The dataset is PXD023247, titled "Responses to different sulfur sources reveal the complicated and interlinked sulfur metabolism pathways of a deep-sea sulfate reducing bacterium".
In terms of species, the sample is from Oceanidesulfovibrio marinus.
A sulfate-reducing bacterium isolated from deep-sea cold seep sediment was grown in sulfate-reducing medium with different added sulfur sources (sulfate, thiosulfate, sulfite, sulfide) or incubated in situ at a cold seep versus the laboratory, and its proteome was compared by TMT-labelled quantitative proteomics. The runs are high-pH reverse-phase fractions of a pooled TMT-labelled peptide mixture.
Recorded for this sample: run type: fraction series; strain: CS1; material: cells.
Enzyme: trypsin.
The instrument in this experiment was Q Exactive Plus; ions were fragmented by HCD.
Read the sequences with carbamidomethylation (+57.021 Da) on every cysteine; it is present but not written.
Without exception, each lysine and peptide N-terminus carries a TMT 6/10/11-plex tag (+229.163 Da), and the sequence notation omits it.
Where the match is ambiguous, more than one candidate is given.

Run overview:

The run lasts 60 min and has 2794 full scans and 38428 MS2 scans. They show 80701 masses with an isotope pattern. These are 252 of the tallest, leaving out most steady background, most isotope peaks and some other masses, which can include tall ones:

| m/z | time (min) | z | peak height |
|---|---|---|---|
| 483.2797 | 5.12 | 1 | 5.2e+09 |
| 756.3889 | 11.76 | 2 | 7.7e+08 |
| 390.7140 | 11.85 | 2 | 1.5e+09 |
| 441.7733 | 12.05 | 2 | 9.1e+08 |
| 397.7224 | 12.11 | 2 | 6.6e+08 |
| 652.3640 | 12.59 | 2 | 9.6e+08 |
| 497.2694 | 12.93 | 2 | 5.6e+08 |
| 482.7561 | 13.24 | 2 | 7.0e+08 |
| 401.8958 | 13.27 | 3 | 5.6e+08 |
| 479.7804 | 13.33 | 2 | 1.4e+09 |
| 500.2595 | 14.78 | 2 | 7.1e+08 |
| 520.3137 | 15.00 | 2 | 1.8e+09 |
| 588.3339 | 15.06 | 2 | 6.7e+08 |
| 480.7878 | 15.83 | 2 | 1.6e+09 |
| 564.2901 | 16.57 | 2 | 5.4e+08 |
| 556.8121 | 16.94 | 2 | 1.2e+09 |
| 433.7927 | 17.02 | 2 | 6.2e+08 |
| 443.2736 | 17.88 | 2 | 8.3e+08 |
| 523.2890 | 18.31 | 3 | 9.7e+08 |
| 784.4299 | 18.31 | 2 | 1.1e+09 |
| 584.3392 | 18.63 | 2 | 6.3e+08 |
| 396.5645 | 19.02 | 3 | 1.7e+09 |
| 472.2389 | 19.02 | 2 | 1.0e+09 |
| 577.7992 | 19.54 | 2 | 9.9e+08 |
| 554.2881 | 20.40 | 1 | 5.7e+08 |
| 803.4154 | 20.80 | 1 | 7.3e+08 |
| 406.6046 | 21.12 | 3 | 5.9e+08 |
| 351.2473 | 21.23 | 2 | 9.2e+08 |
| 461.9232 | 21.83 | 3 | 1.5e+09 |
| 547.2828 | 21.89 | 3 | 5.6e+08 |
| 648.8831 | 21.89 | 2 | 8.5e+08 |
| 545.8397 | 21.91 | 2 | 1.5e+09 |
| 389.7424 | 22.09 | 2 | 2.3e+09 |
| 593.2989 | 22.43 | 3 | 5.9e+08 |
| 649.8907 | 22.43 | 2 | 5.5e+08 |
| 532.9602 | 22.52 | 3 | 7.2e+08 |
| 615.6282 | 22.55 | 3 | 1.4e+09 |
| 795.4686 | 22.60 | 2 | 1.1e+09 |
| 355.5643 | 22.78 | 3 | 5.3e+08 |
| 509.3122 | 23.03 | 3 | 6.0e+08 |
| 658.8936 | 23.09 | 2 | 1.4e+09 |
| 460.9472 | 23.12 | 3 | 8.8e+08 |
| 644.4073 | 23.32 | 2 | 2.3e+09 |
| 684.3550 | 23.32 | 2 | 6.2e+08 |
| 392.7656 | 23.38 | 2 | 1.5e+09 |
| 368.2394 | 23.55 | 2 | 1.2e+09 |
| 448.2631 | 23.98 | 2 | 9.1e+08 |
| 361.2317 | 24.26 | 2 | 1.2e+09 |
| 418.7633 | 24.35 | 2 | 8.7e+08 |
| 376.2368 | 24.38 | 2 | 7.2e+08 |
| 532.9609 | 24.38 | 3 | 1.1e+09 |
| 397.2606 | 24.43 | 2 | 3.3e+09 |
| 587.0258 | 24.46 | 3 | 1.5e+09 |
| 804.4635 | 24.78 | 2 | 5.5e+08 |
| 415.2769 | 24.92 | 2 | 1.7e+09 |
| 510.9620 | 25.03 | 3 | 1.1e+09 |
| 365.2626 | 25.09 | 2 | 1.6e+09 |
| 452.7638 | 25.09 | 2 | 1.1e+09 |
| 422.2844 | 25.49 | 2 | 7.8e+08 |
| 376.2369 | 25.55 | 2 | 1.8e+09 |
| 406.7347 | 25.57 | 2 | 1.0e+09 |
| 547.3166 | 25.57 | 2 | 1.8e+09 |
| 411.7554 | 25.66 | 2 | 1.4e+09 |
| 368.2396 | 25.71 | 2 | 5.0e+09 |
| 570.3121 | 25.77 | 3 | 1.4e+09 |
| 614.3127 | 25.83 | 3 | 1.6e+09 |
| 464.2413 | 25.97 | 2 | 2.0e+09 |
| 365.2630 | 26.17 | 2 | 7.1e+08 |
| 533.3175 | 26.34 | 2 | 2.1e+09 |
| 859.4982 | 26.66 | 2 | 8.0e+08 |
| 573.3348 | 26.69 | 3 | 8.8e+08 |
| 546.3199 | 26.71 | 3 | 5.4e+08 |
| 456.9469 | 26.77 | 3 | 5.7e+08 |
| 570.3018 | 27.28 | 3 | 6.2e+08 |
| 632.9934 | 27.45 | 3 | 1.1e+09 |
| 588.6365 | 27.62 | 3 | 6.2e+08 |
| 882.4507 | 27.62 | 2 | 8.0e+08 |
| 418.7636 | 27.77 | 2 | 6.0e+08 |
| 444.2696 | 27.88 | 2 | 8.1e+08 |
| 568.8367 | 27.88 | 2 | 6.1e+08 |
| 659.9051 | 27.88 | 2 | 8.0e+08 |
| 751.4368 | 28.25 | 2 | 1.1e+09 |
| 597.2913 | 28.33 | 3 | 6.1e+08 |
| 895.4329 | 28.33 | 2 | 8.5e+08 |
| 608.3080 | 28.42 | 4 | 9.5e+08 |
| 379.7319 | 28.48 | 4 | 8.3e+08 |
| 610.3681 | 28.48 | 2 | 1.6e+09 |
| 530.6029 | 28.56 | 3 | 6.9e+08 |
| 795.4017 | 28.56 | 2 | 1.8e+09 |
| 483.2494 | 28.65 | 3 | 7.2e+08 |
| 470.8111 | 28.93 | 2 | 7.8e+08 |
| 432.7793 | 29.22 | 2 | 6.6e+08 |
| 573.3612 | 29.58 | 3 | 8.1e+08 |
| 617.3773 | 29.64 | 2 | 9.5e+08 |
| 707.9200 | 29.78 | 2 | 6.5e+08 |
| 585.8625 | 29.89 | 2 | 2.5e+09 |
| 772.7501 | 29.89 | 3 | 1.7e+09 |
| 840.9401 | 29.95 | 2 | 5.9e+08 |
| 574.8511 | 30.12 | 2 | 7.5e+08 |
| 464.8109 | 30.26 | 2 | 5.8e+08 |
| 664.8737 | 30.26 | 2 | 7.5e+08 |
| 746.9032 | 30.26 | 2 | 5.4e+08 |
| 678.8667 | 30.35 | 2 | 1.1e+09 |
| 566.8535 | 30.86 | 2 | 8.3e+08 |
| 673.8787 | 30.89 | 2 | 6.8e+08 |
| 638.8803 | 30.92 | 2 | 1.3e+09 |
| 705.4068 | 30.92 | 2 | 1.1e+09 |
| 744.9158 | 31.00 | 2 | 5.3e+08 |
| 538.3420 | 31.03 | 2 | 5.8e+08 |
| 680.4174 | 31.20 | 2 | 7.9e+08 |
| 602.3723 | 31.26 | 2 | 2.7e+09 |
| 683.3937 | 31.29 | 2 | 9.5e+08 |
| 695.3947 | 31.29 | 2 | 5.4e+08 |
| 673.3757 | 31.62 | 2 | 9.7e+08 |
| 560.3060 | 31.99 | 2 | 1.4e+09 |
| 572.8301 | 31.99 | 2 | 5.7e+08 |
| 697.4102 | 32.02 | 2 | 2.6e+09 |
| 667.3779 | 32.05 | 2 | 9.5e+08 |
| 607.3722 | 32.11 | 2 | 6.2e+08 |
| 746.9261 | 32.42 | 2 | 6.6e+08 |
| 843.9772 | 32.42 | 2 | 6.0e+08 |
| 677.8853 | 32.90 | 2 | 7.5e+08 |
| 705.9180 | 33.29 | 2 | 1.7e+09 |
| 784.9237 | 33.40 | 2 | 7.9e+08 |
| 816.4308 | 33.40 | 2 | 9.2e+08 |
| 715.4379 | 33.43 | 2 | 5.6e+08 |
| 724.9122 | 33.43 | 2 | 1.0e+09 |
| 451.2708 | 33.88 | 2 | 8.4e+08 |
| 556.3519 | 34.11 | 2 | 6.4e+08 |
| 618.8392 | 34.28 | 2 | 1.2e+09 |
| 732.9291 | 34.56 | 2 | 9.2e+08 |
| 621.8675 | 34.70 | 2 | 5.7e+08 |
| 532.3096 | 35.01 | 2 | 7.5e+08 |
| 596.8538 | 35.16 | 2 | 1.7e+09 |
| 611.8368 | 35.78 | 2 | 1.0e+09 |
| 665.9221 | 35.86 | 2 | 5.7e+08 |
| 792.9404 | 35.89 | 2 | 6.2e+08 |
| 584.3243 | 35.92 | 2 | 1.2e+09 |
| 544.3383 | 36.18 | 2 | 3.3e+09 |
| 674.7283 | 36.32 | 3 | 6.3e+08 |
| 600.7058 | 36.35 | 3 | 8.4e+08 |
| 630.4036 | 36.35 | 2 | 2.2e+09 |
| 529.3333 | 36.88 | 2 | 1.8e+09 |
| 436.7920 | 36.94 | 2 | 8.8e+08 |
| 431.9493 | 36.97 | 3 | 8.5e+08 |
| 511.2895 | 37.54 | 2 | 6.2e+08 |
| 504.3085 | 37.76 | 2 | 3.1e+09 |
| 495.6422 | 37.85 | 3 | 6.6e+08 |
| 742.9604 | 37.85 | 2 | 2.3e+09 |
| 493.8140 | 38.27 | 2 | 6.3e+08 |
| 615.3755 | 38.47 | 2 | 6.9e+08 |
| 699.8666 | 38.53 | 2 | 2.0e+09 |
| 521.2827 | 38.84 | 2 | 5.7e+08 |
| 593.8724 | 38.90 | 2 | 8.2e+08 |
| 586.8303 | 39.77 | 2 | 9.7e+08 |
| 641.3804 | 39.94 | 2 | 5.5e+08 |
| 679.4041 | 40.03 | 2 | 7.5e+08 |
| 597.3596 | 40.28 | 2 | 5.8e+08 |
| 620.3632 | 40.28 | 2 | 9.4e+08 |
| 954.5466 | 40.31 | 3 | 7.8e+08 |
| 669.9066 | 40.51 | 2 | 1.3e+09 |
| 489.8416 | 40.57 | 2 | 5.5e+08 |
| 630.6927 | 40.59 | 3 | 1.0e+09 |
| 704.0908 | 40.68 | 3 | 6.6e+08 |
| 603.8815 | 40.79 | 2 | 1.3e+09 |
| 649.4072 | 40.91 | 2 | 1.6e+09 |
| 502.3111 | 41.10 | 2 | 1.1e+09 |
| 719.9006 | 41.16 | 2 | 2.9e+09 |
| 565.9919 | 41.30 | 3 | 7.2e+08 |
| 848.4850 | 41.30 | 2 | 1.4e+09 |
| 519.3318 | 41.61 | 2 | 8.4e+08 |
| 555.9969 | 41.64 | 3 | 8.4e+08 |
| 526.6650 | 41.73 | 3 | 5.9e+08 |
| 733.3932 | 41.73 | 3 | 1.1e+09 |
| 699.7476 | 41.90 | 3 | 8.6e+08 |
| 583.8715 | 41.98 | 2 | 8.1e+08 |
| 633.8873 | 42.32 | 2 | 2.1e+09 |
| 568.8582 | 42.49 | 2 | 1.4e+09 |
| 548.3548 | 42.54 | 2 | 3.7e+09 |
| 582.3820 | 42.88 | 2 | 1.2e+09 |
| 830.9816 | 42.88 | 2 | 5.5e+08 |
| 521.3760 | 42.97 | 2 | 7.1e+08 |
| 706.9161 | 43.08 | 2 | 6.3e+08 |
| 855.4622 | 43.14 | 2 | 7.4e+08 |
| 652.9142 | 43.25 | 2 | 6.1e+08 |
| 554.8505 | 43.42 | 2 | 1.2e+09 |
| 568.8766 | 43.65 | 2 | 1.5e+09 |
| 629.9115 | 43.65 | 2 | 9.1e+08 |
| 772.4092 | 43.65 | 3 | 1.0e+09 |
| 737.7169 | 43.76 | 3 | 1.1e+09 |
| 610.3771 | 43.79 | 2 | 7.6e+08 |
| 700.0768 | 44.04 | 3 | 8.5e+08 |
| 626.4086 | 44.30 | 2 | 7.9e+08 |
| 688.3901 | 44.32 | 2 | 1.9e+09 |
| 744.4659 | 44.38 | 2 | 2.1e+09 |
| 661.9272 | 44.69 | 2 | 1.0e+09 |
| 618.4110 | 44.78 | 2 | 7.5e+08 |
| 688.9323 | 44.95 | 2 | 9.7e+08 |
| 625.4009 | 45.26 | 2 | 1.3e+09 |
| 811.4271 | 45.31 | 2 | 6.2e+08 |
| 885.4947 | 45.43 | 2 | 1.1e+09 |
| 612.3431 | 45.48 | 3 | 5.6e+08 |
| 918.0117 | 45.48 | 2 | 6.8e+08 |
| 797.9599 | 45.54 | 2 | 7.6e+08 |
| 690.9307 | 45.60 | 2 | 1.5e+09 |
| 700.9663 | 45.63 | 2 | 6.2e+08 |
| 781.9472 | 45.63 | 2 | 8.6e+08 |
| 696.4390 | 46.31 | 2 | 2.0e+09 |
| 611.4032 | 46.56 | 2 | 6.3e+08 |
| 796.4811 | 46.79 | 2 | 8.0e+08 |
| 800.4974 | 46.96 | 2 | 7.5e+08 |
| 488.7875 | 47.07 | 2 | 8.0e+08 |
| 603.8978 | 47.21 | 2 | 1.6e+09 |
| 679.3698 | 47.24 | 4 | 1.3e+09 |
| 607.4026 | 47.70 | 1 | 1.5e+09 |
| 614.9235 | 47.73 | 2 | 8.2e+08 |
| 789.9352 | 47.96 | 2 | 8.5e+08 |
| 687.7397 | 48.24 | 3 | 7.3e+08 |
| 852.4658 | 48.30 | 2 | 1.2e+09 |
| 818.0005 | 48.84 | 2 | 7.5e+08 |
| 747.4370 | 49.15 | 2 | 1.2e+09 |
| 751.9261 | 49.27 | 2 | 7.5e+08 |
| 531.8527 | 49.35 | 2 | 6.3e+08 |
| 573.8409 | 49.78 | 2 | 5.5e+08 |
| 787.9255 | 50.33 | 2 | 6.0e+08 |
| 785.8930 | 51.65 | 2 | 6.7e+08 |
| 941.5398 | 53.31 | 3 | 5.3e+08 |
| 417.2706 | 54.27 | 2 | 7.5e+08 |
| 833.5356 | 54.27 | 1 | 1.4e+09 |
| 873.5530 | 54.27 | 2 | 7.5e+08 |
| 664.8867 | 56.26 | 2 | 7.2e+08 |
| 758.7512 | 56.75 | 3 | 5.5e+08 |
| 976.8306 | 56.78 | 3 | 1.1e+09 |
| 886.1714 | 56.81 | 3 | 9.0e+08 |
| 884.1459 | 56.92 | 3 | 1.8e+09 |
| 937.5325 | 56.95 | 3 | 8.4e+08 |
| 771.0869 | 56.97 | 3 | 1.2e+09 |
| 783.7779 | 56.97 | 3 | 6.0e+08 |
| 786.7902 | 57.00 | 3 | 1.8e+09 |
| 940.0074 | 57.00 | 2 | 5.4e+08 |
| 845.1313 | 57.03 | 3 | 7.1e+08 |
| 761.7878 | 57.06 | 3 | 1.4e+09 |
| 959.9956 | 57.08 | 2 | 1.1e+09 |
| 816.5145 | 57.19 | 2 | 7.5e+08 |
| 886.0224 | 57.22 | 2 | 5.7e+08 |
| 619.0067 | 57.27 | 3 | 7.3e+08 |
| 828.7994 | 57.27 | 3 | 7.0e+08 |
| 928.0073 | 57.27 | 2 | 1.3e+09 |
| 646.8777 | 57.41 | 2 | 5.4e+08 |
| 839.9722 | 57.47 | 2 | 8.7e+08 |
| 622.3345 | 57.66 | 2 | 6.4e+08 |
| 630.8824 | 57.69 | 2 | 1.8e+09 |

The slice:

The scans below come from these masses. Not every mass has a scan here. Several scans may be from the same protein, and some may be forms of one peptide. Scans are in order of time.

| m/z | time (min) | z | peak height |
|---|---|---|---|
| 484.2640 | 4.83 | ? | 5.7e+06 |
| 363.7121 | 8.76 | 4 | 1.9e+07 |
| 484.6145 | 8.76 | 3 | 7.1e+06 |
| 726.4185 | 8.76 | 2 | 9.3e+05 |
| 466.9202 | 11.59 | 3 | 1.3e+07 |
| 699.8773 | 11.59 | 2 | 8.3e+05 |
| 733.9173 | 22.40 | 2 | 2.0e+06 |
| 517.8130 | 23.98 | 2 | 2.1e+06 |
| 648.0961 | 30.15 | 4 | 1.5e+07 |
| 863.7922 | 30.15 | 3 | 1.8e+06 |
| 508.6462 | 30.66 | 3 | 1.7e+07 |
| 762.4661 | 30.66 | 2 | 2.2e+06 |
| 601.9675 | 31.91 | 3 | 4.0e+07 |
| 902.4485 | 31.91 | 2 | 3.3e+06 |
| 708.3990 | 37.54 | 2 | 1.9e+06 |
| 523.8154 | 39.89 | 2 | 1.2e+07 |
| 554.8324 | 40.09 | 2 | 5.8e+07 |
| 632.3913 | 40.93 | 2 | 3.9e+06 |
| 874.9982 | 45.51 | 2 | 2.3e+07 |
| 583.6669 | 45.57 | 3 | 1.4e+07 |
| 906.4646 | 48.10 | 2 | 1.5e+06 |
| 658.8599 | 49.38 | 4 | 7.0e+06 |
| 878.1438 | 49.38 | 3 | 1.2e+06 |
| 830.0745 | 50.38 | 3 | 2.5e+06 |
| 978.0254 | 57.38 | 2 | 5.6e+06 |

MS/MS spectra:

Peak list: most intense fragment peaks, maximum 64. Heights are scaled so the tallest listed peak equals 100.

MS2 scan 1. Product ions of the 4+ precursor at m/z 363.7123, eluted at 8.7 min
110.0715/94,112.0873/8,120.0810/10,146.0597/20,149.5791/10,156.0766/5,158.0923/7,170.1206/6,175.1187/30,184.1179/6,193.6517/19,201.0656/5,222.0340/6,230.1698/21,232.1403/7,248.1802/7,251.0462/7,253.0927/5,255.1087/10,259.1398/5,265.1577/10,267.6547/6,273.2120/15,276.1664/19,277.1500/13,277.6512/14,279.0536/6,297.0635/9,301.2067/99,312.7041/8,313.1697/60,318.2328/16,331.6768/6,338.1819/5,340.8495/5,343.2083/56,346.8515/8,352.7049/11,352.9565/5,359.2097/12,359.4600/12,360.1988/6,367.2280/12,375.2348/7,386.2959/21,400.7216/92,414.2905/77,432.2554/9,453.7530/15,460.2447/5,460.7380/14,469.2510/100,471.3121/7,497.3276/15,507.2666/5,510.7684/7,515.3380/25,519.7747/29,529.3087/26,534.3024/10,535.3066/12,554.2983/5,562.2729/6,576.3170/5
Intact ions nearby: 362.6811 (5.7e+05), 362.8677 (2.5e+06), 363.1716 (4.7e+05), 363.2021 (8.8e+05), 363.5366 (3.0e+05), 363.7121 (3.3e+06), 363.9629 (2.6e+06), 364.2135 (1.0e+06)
Top hit: AITHDRPGVTR
Certainty: very high
Competing matches: none
Identified fragments: 110.0715 imm(H), 112.0873 imm(R-NH3), 158.0923 y1-NH3, 175.1187 y1, 230.1698 intact tag, 253.0927 HD internal, 259.1398 y2-NH3, 265.1577 y5++, 273.2120 a1, 276.1664 y2, 301.2067 b1, 313.1697 y8+++, 343.2083 y6++, 346.8515 y9+++, 359.2097 p-H2O++++, 359.4600 p-H2O++++ isotope, 375.2348 y3, 386.2959 a2, 400.7216 y7++, 414.2905 b2, 432.2554 y4, 453.7530 b6-NH3++, 460.2447 y8-H2O++, 460.7380 y8-NH3++, 469.2510 y8++, 497.3276 b3-H2O, 510.7684 y9-H2O++, 515.3380 b3, 519.7747 y9++, 529.3087 y5, 576.3170 y10++

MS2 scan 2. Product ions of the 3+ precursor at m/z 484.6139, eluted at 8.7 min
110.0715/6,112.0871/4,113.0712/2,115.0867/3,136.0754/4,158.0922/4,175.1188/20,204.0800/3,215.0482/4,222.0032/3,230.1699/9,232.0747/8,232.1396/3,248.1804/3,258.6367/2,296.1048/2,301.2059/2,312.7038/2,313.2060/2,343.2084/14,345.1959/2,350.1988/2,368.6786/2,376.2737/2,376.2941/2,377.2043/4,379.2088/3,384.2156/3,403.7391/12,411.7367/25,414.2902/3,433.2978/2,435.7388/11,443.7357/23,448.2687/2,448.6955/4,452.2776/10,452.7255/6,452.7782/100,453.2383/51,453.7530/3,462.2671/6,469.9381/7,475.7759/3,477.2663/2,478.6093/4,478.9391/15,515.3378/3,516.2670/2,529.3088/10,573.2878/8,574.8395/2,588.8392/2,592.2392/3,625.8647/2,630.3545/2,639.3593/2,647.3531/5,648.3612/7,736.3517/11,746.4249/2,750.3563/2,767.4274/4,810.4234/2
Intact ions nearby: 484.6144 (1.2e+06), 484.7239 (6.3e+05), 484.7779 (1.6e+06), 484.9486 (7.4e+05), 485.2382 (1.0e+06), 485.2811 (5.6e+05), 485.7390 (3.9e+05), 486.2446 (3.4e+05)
The same neutral mass as scan 1, in a different charge state and at about the same time. The peaks in common include that scan's b1, b2, b3, y1, y5 and y6++.
Top hit: AITHDRPGVTR
Certainty: very high
Competing matches: none
Identified fragments: 110.0715 imm(H), 112.0871 imm(R-NH3), 158.0922 y1-NH3, 175.1188 y1, 230.1699 intact tag, 301.2059 b1, 343.2084 y6++, 384.2156 b5++, 414.2902 b2, 453.7530 b6-NH3++, 462.2671 b6++, 478.6093 p-H2O+++, 478.9391 p-NH3+++, 515.3378 b3, 529.3088 y5, 588.8392 b9++, 630.3545 b10-H2O++, 639.3593 b10++, 767.4274 b5

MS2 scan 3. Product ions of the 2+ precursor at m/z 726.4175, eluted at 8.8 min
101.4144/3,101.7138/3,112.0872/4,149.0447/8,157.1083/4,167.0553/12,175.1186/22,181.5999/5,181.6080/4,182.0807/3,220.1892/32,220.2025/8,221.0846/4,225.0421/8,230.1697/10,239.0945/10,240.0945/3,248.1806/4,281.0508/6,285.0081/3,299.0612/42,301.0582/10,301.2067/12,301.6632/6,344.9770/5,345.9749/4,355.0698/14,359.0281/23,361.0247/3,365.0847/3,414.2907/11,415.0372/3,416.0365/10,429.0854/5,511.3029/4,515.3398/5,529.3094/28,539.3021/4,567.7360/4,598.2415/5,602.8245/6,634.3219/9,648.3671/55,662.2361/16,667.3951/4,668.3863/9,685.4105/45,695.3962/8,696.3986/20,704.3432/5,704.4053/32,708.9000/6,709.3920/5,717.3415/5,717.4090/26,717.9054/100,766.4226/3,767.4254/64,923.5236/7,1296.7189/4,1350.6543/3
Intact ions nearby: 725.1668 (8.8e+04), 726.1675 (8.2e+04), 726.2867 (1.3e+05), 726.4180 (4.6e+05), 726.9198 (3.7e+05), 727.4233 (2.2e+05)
Same neutral mass as scan 1, at another charge and at about the same time. The peaks in common include scan 1's b1, b2, b3, y1 and y5.
Top hit: AITHDRPGVTR
Certainty: very high
Competing matches: none
Identified fragments: 112.0872 imm(R-NH3), 157.1083 y1-H2O, 175.1186 y1, 230.1697 intact tag, 301.2067 b1, 414.2907 b2, 511.3029 y5-H2O, 515.3398 b3, 529.3094 y5, 539.3021 b8++, 667.3951 y6-H2O, 668.3863 y6-NH3, 685.4105 y6, 717.4090 p-H2O++, 717.9054 p-NH3++, 767.4254 b5, 923.5236 b6

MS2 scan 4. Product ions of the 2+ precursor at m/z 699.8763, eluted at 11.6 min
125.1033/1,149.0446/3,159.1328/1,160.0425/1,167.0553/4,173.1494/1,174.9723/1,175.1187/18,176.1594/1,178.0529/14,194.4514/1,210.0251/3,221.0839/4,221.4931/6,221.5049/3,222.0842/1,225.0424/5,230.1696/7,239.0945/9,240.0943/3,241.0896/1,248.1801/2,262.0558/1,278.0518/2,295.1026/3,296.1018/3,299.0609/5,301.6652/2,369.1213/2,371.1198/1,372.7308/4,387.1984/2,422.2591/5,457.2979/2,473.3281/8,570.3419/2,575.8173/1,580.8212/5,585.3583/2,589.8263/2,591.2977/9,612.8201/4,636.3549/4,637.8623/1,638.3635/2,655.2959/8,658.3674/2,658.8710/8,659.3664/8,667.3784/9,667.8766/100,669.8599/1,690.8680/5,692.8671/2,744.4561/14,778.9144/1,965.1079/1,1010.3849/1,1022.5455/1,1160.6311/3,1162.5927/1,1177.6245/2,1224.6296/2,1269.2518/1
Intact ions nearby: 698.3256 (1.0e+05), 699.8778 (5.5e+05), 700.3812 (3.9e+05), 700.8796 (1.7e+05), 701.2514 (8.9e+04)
Top hit: M[Oxidation]YDKPDR
Certainty: high
Competing matches: none
Identified fragments: 175.1187 y1, 230.1696 intact tag, 372.7308 y4++, 387.1984 y3, 591.2977 b3-CH4SO, 612.8201 b6++, 655.2959 b3, 667.8766 p-CH4SO++, 690.8680 p-H2O++, 744.4561 y4, 1022.5455 y6, 1160.6311 b6-CH4SO, 1224.6296 b6

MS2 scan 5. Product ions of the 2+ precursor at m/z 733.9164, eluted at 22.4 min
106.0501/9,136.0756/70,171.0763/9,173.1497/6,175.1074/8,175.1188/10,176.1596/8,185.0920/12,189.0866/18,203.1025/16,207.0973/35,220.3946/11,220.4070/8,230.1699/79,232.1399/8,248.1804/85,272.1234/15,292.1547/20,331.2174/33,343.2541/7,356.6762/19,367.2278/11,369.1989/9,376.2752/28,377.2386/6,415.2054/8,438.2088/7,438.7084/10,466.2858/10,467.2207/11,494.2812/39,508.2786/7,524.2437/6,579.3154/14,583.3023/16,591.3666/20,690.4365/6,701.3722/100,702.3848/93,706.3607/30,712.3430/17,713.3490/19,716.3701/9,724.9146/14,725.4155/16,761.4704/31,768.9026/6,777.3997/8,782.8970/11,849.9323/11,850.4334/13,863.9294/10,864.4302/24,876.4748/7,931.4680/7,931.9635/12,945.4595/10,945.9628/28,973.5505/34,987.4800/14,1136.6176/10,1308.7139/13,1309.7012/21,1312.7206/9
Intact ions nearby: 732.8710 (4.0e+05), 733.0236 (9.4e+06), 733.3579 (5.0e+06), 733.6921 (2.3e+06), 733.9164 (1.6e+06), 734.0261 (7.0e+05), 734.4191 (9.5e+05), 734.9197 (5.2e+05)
Top hit: TYPDAVSQK
Certainty: very high
Competing matches: none
Identified fragments: 136.0756 imm(Y), 230.1699 intact tag, 331.2174 b1, 376.2752 y1, 466.2858 a2, 494.2812 b2, 591.3666 y3, 690.4365 y4, 706.3607 b4, 724.9146 p-H2O++, 725.4155 p-H2O++ isotope, 761.4704 y5, 777.3997 b5, 876.4748 b6, 973.5505 y7, 1136.6176 y8

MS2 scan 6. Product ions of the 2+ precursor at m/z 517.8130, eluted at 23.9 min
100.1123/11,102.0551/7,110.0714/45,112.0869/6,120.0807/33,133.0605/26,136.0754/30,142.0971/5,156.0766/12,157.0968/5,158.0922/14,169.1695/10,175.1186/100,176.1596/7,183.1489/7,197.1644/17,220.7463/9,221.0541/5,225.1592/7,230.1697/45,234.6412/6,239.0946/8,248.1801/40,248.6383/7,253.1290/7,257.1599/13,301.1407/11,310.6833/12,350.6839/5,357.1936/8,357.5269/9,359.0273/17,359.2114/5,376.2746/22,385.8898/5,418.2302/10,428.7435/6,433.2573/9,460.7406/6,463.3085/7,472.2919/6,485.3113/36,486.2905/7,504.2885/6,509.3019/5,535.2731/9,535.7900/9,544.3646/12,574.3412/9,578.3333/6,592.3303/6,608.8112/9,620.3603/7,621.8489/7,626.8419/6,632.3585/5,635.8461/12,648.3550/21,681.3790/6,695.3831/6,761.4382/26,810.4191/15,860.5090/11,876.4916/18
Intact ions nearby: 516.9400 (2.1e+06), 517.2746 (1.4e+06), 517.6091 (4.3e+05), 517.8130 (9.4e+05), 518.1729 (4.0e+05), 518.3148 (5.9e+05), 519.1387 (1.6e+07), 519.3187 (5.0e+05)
Top hit: no reliable match

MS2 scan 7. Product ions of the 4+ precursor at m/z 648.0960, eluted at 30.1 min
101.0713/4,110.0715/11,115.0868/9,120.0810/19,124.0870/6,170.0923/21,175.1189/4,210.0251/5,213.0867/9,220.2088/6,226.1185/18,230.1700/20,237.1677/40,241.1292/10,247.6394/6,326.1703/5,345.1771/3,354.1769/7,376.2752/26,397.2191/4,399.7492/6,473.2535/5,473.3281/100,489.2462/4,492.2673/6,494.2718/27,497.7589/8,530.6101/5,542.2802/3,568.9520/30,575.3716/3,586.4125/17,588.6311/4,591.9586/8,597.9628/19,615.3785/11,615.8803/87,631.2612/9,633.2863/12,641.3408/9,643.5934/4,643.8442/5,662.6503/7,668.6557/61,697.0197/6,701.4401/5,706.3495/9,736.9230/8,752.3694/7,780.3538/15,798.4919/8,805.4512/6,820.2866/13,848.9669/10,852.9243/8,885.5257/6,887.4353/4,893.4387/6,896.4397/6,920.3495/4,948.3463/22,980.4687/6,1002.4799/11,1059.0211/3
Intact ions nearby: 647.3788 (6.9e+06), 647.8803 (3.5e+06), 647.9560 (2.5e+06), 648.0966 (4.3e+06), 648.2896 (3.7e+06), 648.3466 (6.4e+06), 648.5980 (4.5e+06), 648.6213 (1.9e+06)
Top hit: NECFLSHKDDSPDLPK
Certainty: very high
Competing matches: none
Identified fragments: 110.0715 imm(H), 120.0810 imm(F), 213.0867 PD internal, 230.1700 intact tag, 237.1677 y2++, 326.1703 PDL internal, 376.2752 y1, 399.7492 y5++, 473.2535 b2, 473.3281 y2, 492.2673 b8+++, 530.6101 b9+++, 568.9520 b10+++, 586.4125 y3, 597.9628 b11+++, 633.2863 b3, 643.5934 p-H2O++++, 643.8442 p-NH3++++, 668.6557 b13+++, 701.4401 y4, 706.3495 b14+++, 736.9230 y9++, 780.3538 b4, 798.4919 y5, 805.4512 y10++, 848.9669 y11++, 852.9243 b10++, 885.5257 y6, 887.4353 b11-H2O++, 893.4387 b5, 896.4397 b11++, 980.4687 b6, 1002.4799 b13++, 1059.0211 b14++

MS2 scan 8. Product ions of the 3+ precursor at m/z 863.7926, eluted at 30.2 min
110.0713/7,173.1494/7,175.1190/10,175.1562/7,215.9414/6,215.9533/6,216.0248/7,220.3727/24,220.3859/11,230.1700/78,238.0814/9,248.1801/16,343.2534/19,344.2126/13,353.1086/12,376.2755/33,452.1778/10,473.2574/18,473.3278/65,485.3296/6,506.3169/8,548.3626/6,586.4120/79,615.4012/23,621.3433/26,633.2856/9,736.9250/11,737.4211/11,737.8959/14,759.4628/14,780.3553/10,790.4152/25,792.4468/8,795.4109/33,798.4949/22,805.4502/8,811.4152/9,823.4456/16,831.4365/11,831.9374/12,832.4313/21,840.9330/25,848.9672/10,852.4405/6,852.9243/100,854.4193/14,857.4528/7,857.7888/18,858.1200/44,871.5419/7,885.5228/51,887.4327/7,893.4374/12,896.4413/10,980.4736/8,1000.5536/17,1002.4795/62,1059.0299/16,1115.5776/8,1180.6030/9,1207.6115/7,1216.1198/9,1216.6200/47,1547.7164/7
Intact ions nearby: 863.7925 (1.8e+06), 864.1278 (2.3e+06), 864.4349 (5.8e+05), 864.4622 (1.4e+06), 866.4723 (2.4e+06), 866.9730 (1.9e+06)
Same neutral mass as scan 7, in a different charge state and at about the same time. The peaks in common include scan 7's y1, y2, y3, y5, y6, y9++, y10++ and y11++.
Top hit: NECFLSHKDDSPDLPK
Certainty: very high
Competing matches: none
Identified fragments: 110.0713 imm(H), 230.1700 intact tag, 344.2126 b1, 376.2755 y1, 473.2574 b2, 473.3278 y2, 586.4120 y3, 633.2856 b3, 736.9250 y9++, 737.4211 y9++ isotope, 737.8959 b8++, 780.3553 b4, 795.4109 b9++, 798.4949 y5, 805.4502 y10++, 848.9672 y11++, 852.9243 b10++, 857.7888 p-H2O+++, 858.1200 p-NH3+++, 885.5228 y6, 887.4327 b11-H2O++, 893.4374 b5, 896.4413 b11++, 980.4736 b6, 1000.5536 y7, 1002.4795 b13++, 1059.0299 b14++, 1115.5776 y8

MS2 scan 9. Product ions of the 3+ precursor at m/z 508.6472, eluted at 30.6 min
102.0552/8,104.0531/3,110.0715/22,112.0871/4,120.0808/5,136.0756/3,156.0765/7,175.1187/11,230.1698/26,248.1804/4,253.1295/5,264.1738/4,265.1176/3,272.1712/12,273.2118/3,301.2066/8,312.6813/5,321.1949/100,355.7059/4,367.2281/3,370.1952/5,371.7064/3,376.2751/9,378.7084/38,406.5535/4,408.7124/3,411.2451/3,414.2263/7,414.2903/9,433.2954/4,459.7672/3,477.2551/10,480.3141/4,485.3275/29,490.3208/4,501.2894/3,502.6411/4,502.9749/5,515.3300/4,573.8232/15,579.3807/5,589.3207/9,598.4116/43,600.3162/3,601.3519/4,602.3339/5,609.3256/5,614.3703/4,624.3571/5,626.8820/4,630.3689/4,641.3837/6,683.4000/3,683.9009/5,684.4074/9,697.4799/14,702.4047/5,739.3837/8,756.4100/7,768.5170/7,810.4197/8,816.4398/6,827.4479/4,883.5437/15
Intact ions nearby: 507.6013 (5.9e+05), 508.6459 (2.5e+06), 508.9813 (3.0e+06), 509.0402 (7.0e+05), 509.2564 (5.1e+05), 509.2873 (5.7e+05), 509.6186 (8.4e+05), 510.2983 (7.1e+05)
Top hit: ALALVAN[Deamidated]NVRPR
Certainty: very high
Competing matches: none
Identified fragments: 112.0871 imm(R-NH3), 175.1187 y1, 230.1698 intact tag, 264.1738 y4++, 272.1712 y2, 273.2118 a1, 301.2066 b1, 312.6813 y5-NH3++, 321.1949 y5++, 370.1952 y6-NH3++, 378.7084 y6++, 411.2451 y3-NH3, 414.2263 y7++, 414.2903 b2, 485.3275 b3, 502.6411 p-H2O+++, 502.9749 p-H2O+++ isotope, 598.4116 b4, 624.3571 y5-NH3, 626.8820 b10++, 641.3837 y5, 697.4799 b5, 739.3837 y6-NH3, 756.4100 y6, 768.5170 b6, 810.4197 y7-NH3, 827.4479 y7, 883.5437 b7

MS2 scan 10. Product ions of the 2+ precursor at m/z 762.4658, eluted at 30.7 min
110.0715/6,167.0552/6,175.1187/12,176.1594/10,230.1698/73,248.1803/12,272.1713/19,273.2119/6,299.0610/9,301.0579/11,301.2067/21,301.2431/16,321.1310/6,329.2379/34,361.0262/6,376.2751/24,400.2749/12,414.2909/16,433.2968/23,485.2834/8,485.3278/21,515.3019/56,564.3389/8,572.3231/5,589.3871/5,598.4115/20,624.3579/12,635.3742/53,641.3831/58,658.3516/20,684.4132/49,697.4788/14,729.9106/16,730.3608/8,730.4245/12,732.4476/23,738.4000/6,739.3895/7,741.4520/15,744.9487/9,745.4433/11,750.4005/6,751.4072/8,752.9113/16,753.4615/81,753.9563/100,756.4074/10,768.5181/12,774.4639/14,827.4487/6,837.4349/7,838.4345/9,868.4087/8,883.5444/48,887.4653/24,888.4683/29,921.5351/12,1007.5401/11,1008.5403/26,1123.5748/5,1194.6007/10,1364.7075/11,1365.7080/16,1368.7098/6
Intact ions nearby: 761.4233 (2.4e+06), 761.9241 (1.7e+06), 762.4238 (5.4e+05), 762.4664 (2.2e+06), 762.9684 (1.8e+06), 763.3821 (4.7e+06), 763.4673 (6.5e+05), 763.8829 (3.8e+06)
The same neutral mass as scan 9, at another charge and at about the same time. The peaks in common include scan 9's b5, b6, b7, y1, y2, y5, y6 and y7.
Top hit: ALALVAN[Deamidated]NVRPR
Certainty: very high
Competing matches: none
Identified fragments: 175.1187 y1, 230.1698 intact tag, 272.1713 y2, 273.2119 a1, 301.2067 b1, 414.2909 b2, 485.3278 b3, 598.4115 b4, 624.3579 y5-NH3, 641.3831 y5, 697.4788 b5, 739.3895 y6-NH3, 753.4615 p-H2O++, 753.9563 p-NH3++, 756.4074 y6, 768.5181 b6, 827.4487 y7, 883.5444 b7

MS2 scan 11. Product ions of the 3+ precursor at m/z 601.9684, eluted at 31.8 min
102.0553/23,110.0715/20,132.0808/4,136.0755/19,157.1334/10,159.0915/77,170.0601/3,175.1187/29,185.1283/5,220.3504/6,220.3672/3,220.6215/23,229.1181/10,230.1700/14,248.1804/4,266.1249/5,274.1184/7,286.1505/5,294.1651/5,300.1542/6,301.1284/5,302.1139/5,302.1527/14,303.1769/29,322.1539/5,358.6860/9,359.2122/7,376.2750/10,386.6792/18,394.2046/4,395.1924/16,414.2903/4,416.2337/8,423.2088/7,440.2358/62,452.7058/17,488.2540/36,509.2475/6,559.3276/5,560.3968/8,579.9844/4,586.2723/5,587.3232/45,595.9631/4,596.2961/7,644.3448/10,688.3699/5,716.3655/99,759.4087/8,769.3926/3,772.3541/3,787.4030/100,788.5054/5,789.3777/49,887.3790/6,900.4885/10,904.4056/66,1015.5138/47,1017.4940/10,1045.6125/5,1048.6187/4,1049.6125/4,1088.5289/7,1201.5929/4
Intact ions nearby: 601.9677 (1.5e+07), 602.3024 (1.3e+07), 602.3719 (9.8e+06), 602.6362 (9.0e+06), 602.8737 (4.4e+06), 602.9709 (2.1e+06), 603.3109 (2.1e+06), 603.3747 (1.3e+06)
Top hit: EEVEAIDWYHQR
Certainty: very high
Competing matches: none
Identified fragments: 102.0553 imm(E), 110.0715 imm(H), 136.0755 imm(Y), 157.1334 AI-CO internal, 159.0915 imm(W), 175.1187 y1, 185.1283 AI internal, 220.6215 y3++, 229.1181 EV internal, 230.1700 intact tag, 266.1249 HQ internal, 274.1184 DW-CO internal, 286.1505 y2-NH3, 300.1542 VEA internal, 301.1284 YH internal, 302.1139 DW internal, 302.1527 y4++, 303.1769 y2, 359.2122 b1, 386.6792 y5-NH3++, 395.1924 y5++, 423.2088 y3-NH3, 440.2358 y3, 452.7058 y6++, 488.2540 b2, 509.2475 y7++, 559.3276 a3, 586.2723 y4-NH3, 587.3232 b3, 595.9631 p-H2O+++, 596.2961 p-NH3+++, 688.3699 a4, 716.3655 b4, 759.4087 a5, 769.3926 b5-H2O, 772.3541 y5-NH3, 787.4030 b5, 789.3777 y5, 887.3790 y6-NH3, 900.4885 b6, 904.4056 y6, 1015.5138 b7, 1017.4940 y7, 1088.5289 y8, 1201.5929 b8

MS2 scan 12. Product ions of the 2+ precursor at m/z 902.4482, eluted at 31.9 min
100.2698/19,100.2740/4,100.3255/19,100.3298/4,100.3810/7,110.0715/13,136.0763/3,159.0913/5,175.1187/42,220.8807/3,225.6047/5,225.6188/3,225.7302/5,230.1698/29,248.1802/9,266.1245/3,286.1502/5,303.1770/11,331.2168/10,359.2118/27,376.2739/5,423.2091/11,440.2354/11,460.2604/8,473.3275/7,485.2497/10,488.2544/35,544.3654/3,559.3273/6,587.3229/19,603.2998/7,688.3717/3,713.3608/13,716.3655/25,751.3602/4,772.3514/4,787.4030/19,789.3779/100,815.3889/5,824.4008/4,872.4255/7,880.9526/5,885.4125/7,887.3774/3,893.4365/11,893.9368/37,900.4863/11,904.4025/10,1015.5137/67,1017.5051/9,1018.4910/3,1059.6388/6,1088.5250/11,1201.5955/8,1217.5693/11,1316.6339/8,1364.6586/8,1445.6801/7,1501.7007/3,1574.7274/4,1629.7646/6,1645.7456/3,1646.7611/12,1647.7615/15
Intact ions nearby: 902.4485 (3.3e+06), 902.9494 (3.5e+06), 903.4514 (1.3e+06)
Same neutral mass as scan 11, in a different charge state and at about the same time. The peaks in common include scan 11's b7, b8, y1, y2, y3, y5, y6 and y8.
Top hit: EEVEAIDWYHQR
Certainty: very high
Competing matches: none
Identified fragments: 110.0715 imm(H), 136.0763 imm(Y), 159.0913 imm(W), 175.1187 y1, 230.1698 intact tag, 266.1245 HQ internal, 286.1502 y2-NH3, 303.1770 y2, 331.2168 a1, 359.2118 b1, 423.2091 y3-NH3, 440.2354 y3, 460.2604 a2, 488.2544 b2, 559.3273 a3, 587.3229 b3, 603.2998 y4, 688.3717 a4, 716.3655 b4, 751.3602 b10++, 772.3514 y5-NH3, 787.4030 b5, 789.3779 y5, 815.3889 b11++, 887.3774 y6-NH3, 893.4365 p-H2O++, 893.9368 p-NH3++, 900.4863 b6, 904.4025 y6, 1015.5137 b7, 1088.5250 y8, 1201.5955 b8, 1217.5693 y9, 1316.6339 y10, 1364.6586 b9, 1445.6801 y11, 1501.7007 b10, 1629.7646 b11

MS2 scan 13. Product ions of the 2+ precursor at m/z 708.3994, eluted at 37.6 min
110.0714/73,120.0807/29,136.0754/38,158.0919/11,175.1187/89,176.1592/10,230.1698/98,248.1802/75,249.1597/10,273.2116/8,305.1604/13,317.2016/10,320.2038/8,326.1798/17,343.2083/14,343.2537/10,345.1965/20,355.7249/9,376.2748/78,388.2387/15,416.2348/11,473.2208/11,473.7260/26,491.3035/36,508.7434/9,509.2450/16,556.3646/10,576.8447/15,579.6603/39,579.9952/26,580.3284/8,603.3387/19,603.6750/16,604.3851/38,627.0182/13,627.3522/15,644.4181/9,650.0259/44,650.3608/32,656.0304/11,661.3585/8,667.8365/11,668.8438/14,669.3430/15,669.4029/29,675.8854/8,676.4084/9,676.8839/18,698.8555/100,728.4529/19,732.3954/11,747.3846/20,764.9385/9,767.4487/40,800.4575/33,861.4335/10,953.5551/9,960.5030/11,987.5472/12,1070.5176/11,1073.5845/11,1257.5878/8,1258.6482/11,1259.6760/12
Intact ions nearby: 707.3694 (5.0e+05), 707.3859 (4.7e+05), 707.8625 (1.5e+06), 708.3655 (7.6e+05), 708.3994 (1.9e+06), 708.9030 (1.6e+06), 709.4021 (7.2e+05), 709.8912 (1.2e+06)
Top hit: not identified

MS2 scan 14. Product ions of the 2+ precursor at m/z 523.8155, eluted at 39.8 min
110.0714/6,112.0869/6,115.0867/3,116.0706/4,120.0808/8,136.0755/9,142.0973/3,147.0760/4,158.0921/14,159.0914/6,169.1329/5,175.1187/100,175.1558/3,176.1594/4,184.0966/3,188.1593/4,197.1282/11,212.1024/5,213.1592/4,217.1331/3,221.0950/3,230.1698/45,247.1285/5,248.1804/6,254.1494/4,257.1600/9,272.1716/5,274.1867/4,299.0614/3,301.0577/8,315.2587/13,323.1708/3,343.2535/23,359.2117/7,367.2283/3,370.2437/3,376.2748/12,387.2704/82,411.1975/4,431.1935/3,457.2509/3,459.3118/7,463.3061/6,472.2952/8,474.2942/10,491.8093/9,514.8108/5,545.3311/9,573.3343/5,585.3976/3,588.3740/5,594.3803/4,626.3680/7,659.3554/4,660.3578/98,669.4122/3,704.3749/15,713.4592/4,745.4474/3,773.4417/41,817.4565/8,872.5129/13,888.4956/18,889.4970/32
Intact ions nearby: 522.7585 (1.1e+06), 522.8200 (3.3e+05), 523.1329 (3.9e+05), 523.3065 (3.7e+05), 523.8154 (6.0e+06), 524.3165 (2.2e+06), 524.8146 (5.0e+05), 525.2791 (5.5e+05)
Top hit: LMADLVR
Certainty: very high
Competing matches: none
Identified fragments: 112.0869 imm(R-NH3), 158.0921 y1-NH3, 175.1187 y1, 213.1592 LV internal, 230.1698 intact tag, 257.1600 y2-NH3, 274.1867 y2, 315.2587 a1, 343.2535 b1, 370.2437 y3-NH3, 387.2704 y3, 431.1935 MADL internal, 474.2942 b2, 514.8108 p-H2O++, 545.3311 b3, 573.3343 y5, 660.3578 b4, 704.3749 y6, 745.4474 a5, 773.4417 b5, 872.5129 b6

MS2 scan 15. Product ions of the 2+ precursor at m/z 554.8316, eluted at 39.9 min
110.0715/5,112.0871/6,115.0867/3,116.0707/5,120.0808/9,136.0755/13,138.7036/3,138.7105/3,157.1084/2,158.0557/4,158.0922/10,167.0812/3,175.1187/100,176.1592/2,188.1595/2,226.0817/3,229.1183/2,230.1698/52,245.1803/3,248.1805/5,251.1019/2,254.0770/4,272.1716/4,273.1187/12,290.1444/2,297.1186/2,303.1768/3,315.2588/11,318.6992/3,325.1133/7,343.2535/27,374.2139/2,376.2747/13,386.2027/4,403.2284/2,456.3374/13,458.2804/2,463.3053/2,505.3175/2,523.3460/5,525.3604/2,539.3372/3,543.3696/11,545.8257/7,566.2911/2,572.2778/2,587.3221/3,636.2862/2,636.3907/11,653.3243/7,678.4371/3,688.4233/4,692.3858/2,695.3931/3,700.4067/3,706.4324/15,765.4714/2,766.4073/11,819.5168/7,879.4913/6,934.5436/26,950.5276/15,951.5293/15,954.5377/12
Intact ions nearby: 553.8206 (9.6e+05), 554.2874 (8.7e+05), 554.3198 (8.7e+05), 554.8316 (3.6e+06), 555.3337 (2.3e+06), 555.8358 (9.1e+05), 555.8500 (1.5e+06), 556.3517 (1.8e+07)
Top hit: LISYLDR
Certainty: very high
Competing matches: none
Identified fragments: 112.0871 imm(R-NH3), 136.0755 imm(Y), 157.1084 y1-H2O, 158.0922 y1-NH3, 175.1187 y1, 229.1183 LD internal, 230.1698 intact tag, 251.1019 SY internal, 273.1187 y2-NH3, 290.1444 y2, 315.2588 a1, 343.2535 b1, 386.2027 y3-NH3, 403.2284 y3, 456.3374 b2, 525.3604 b3-H2O, 543.3696 b3, 545.8257 p-H2O++, 566.2911 y4, 653.3243 y5, 678.4371 a4, 688.4233 b4-H2O, 706.4324 b4, 766.4073 y6, 819.5168 b5, 934.5436 b6

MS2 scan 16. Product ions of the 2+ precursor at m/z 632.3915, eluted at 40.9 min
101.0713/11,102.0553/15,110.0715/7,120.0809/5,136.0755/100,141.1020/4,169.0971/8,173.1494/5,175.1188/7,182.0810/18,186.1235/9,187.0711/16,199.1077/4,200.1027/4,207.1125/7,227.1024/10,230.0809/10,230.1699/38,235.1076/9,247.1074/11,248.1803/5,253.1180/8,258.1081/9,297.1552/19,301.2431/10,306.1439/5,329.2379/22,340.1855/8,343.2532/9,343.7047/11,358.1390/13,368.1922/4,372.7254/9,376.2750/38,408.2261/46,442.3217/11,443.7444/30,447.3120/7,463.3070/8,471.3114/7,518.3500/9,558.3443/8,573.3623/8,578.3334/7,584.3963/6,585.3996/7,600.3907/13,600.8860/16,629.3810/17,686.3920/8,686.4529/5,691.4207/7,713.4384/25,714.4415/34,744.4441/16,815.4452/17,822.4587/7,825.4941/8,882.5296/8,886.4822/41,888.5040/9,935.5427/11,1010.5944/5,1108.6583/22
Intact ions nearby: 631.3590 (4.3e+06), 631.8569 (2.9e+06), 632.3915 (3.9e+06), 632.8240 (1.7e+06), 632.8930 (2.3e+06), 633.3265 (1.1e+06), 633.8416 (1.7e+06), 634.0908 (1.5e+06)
Top hit: VLSLMDK
Certainty: moderate
Competing matches: none
Identified fragments: 230.1699 intact tag, 301.2431 a1, 329.2379 b1, 376.2750 y1, 442.3217 b2, 822.4587 y5, 888.5040 b6, 935.5427 y6

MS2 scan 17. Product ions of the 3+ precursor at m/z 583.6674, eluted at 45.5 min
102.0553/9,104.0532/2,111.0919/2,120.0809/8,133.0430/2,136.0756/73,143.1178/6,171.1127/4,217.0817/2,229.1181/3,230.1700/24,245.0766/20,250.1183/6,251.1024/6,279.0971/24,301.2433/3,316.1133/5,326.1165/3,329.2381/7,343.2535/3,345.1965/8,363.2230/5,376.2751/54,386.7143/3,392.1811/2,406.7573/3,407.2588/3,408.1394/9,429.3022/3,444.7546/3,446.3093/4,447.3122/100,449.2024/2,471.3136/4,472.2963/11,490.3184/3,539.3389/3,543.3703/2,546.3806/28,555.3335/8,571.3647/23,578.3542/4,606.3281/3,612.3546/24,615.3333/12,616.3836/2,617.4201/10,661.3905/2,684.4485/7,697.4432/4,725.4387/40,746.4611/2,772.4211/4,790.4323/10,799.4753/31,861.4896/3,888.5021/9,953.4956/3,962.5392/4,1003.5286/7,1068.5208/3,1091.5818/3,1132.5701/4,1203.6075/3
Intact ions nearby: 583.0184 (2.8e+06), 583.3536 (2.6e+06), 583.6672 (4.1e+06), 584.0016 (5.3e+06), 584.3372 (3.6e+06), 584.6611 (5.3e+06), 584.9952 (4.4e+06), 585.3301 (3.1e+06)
Top hit: DPLGLYDEAVAK
Certainty: very high
Competing matches: none
Identified fragments: 102.0553 imm(E), 136.0756 imm(Y), 143.1178 LG-CO internal, 171.1127 LG internal, 217.0817 DE-CO internal, 230.1700 intact tag, 245.0766 DE internal, 251.1024 YD-CO internal, 279.0971 YD internal, 316.1133 DEA internal, 345.1965 b1, 376.2751 y1, 392.1811 LYD internal, 408.1394 YDE internal, 429.3022 y2-H2O, 447.3122 y2, 449.2024 GLYD internal, 546.3806 y3, 555.3335 b3, 612.3546 b4, 617.4201 y4, 697.4432 a5, 725.4387 b5, 746.4611 y5, 861.4896 y6, 888.5021 b6, 1003.5286 b7, 1132.5701 b8, 1203.6075 b9

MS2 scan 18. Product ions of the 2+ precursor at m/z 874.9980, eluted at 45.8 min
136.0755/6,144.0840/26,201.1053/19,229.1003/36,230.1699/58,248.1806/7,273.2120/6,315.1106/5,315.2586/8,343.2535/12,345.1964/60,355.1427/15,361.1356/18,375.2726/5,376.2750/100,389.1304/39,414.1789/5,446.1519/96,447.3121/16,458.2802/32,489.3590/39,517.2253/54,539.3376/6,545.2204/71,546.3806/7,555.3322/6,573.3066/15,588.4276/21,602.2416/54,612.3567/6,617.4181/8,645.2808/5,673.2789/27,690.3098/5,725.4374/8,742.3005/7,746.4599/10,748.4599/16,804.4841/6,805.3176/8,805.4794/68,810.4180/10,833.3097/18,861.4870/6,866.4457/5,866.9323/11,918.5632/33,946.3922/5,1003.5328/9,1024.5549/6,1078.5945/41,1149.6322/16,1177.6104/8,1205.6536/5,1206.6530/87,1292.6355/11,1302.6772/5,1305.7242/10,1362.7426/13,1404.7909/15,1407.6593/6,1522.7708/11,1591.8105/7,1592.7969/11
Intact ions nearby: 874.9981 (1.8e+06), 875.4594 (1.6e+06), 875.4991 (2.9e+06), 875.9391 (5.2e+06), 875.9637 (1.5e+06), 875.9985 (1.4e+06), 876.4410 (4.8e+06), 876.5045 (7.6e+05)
Same neutral mass as scan 17, at another charge and at about the same time. Shared peaks include that scan's b5, b7, y1, y2, y3, y4, y5 and y6.
Top hit: DPLGLYDEAVAK
Certainty: very high
Competing matches: none
Identified fragments: 136.0755 imm(Y), 230.1699 intact tag, 345.1964 b1, 376.2750 y1, 447.3121 y2, 546.3806 y3, 555.3322 b3, 612.3567 b4, 617.4181 y4, 725.4374 b5, 746.4599 y5, 861.4870 y6, 1003.5328 b7, 1024.5549 y7, 1302.6772 b10, 1404.7909 y11

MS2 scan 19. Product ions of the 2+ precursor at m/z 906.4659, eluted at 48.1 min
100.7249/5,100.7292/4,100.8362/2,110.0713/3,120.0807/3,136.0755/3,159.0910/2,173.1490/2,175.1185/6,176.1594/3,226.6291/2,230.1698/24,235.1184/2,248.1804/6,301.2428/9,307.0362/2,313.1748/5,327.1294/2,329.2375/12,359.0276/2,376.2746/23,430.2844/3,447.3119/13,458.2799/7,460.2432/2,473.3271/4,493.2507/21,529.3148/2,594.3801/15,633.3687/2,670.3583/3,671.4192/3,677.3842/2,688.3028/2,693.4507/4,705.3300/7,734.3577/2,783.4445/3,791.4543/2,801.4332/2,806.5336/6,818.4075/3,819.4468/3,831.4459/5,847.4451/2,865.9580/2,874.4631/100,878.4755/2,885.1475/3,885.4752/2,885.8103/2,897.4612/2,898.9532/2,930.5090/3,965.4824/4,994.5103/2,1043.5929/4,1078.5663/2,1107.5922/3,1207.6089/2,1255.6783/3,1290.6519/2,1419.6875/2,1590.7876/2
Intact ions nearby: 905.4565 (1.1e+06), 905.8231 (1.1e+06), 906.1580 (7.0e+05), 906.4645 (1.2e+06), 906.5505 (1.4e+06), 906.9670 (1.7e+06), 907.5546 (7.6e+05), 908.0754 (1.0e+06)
Top hit: VEM[Oxidation]EIFLPDNFGR
Certainty: very high
Competing matches: none
Identified fragments: 120.0807 imm(F), 175.1185 y1, 230.1698 intact tag, 301.2428 a1, 327.1294 PDN internal, 329.2375 b1, 430.2844 a2, 458.2799 b2, 493.2507 y4, 670.3583 b4-CH4SO, 688.3028 y6-NH3, 705.3300 y6, 734.3577 b4, 783.4445 b5-CH4SO, 818.4075 y7, 819.4468 a5, 847.4451 b5, 874.4631 p-CH4SO++, 897.4612 p-H2O++, 930.5090 b6-CH4SO, 965.4824 y8, 994.5103 b6, 1043.5929 b7-CH4SO, 1078.5663 y9, 1107.5922 b7, 1207.6089 y10, 1255.6783 b9-CH4SO, 1290.6519 y11-CH4SO, 1419.6875 y12-CH4SO

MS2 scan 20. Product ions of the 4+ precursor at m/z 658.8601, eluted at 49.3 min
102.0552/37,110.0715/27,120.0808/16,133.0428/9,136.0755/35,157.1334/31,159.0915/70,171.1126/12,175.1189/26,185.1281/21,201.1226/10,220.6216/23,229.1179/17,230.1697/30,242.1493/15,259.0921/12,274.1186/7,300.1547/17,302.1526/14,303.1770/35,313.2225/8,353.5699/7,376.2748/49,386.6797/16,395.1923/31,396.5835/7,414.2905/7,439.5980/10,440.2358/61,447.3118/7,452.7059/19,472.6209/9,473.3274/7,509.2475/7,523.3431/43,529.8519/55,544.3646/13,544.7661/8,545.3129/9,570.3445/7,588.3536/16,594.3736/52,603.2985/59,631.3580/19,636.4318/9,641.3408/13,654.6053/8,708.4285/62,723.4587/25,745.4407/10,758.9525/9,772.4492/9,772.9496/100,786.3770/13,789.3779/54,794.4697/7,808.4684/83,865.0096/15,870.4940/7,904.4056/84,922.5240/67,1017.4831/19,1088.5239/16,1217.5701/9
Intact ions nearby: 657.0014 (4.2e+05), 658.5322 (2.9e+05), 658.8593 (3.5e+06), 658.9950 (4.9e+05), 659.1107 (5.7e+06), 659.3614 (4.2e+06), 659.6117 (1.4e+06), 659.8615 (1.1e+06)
Against scan 11, the neutral mass is about 828.53 Da heavier. Recurring here: that scan's y4++, y5, y5++, y6, y6++, y7, y7++ and y8.
Top hit: ALSSLKEEVEAIDWYHQR
Certainty: very high
Competing matches: none
Identified fragments: 102.0552 imm(E), 110.0715 imm(H), 136.0755 imm(Y), 157.1334 AI-CO internal, 159.0915 imm(W), 175.1189 y1, 185.1281 AI internal, 201.1226 LS internal, 220.6216 y3++, 229.1179 EV internal, 230.1697 intact tag, 259.0921 EE internal, 300.1547 VEA internal, 302.1526 y4++, 303.1770 y2, 386.6797 y5-NH3++, 395.1923 y5++, 414.2905 b2, 440.2358 y3, 452.7059 y6++, 473.3274 a3, 509.2475 y7++, 529.8519 b6++, 544.7661 y8++, 570.3445 b4-H2O, 588.3536 b4, 594.3736 b7++, 603.2985 y4, 654.6053 p-NH3++++, 708.4285 b9++, 772.9496 b10++, 789.3779 y5, 808.4684 b11++, 865.0096 b12++, 904.4056 y6, 922.5240 b13++, 1017.4831 y7, 1088.5239 y8, 1217.5701 y9

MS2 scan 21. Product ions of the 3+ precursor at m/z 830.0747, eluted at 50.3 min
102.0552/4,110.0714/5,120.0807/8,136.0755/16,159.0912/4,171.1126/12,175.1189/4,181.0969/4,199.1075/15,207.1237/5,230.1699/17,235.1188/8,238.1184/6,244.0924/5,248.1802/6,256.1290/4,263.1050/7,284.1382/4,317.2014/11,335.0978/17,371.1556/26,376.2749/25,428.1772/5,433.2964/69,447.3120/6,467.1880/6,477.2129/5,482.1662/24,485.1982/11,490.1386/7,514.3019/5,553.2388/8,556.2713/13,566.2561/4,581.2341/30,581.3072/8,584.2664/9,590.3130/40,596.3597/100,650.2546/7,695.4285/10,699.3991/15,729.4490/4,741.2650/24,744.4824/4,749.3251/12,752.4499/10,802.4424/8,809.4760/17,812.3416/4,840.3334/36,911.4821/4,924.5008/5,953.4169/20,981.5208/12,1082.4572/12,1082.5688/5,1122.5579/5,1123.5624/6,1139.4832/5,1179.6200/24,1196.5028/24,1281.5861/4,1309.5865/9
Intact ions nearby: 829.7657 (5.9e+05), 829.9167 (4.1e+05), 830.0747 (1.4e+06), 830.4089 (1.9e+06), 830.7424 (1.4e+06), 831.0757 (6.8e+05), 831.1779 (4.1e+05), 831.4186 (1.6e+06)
Top hit: unknown

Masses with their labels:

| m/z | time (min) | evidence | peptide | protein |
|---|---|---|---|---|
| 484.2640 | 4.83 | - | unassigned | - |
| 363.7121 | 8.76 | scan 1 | AITHDRPGVTR | der |
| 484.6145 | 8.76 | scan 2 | AITHDRPGVTR | der |
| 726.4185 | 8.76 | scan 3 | AITHDRPGVTR | der |
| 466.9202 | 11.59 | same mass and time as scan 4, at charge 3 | M[Oxidation]YDKPDR | Uncharacterized protein (A0ABX6NKK2) |
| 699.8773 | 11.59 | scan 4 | M[Oxidation]YDKPDR | Uncharacterized protein (A0ABX6NKK2) |
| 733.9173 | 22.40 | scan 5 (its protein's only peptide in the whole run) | TYPDAVSQK | Biotin--protein ligase (A0ABX6NIS3) (rests on one peptide) |
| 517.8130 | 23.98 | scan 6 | unassigned | - |
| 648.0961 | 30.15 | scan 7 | NECFLSHKDDSPDLPK | ALB of Bos taurus, a contaminant |
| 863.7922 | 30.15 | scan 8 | NECFLSHKDDSPDLPK | ALB of Bos taurus, a contaminant |
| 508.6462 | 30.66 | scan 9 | ALALVAN[Deamidated]NVRPR | Uncharacterized protein (A0ABX6NNC2) |
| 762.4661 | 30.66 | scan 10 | ALALVAN[Deamidated]NVRPR | Uncharacterized protein (A0ABX6NNC2) |
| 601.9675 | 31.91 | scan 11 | EEVEAIDWYHQR | Ferritin (A0A6P1ZJD0) |
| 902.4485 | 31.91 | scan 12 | EEVEAIDWYHQR | Ferritin (A0A6P1ZJD0) |
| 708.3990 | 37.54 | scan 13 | unassigned | - |
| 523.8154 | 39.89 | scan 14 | LMADLVR | Glycosyltransferase family 9 protein (A0ABX6NJQ9) |
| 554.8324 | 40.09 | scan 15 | LISYLDR | der |
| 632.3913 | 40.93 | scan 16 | VLSLMDK (uncertain) | Glycosyltransferase family 9 protein (A0ABX6NJQ9), if the peptide is right |
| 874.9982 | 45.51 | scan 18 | DPLGLYDEAVAK | Uncharacterized protein (A0ABX6NKK2) |
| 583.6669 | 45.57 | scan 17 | DPLGLYDEAVAK | Uncharacterized protein (A0ABX6NKK2) |
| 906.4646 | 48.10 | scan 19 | VEM[Oxidation]EIFLPDNFGR | Uncharacterized protein (A0ABX6NNC2) |
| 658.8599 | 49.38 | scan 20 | ALSSLKEEVEAIDWYHQR | Ferritin (A0A6P1ZJD0) |
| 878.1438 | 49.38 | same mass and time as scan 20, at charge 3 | ALSSLKEEVEAIDWYHQR | Ferritin (A0A6P1ZJD0) |
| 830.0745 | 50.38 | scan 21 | unassigned | - |
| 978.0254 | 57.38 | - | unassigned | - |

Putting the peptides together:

- Scans 1, 2, 3 and 15: 2 peptides of GTPase Der (der, A0ABX6NJX6). These scans cover residues 30-40 and 321-327 of its 481 residues.
- Scans 4, 17 and 18: 2 peptides of Uncharacterized protein (E8L03_15010, A0ABX6NKK2). These scans cover residues 62-80 of its 86 residues.
- Scans 9, 10 and 19: 2 peptides of Uncharacterized protein (E8L03_20360, A0ABX6NNC2). These scans cover residues 82-93 and 181-193 of its 246 residues.
- Scans 11, 12 and 20: 2 peptides of Ferritin (DQK91_03035, A0A6P1ZJD0). These scans cover residues 21-38 of its 127 residues.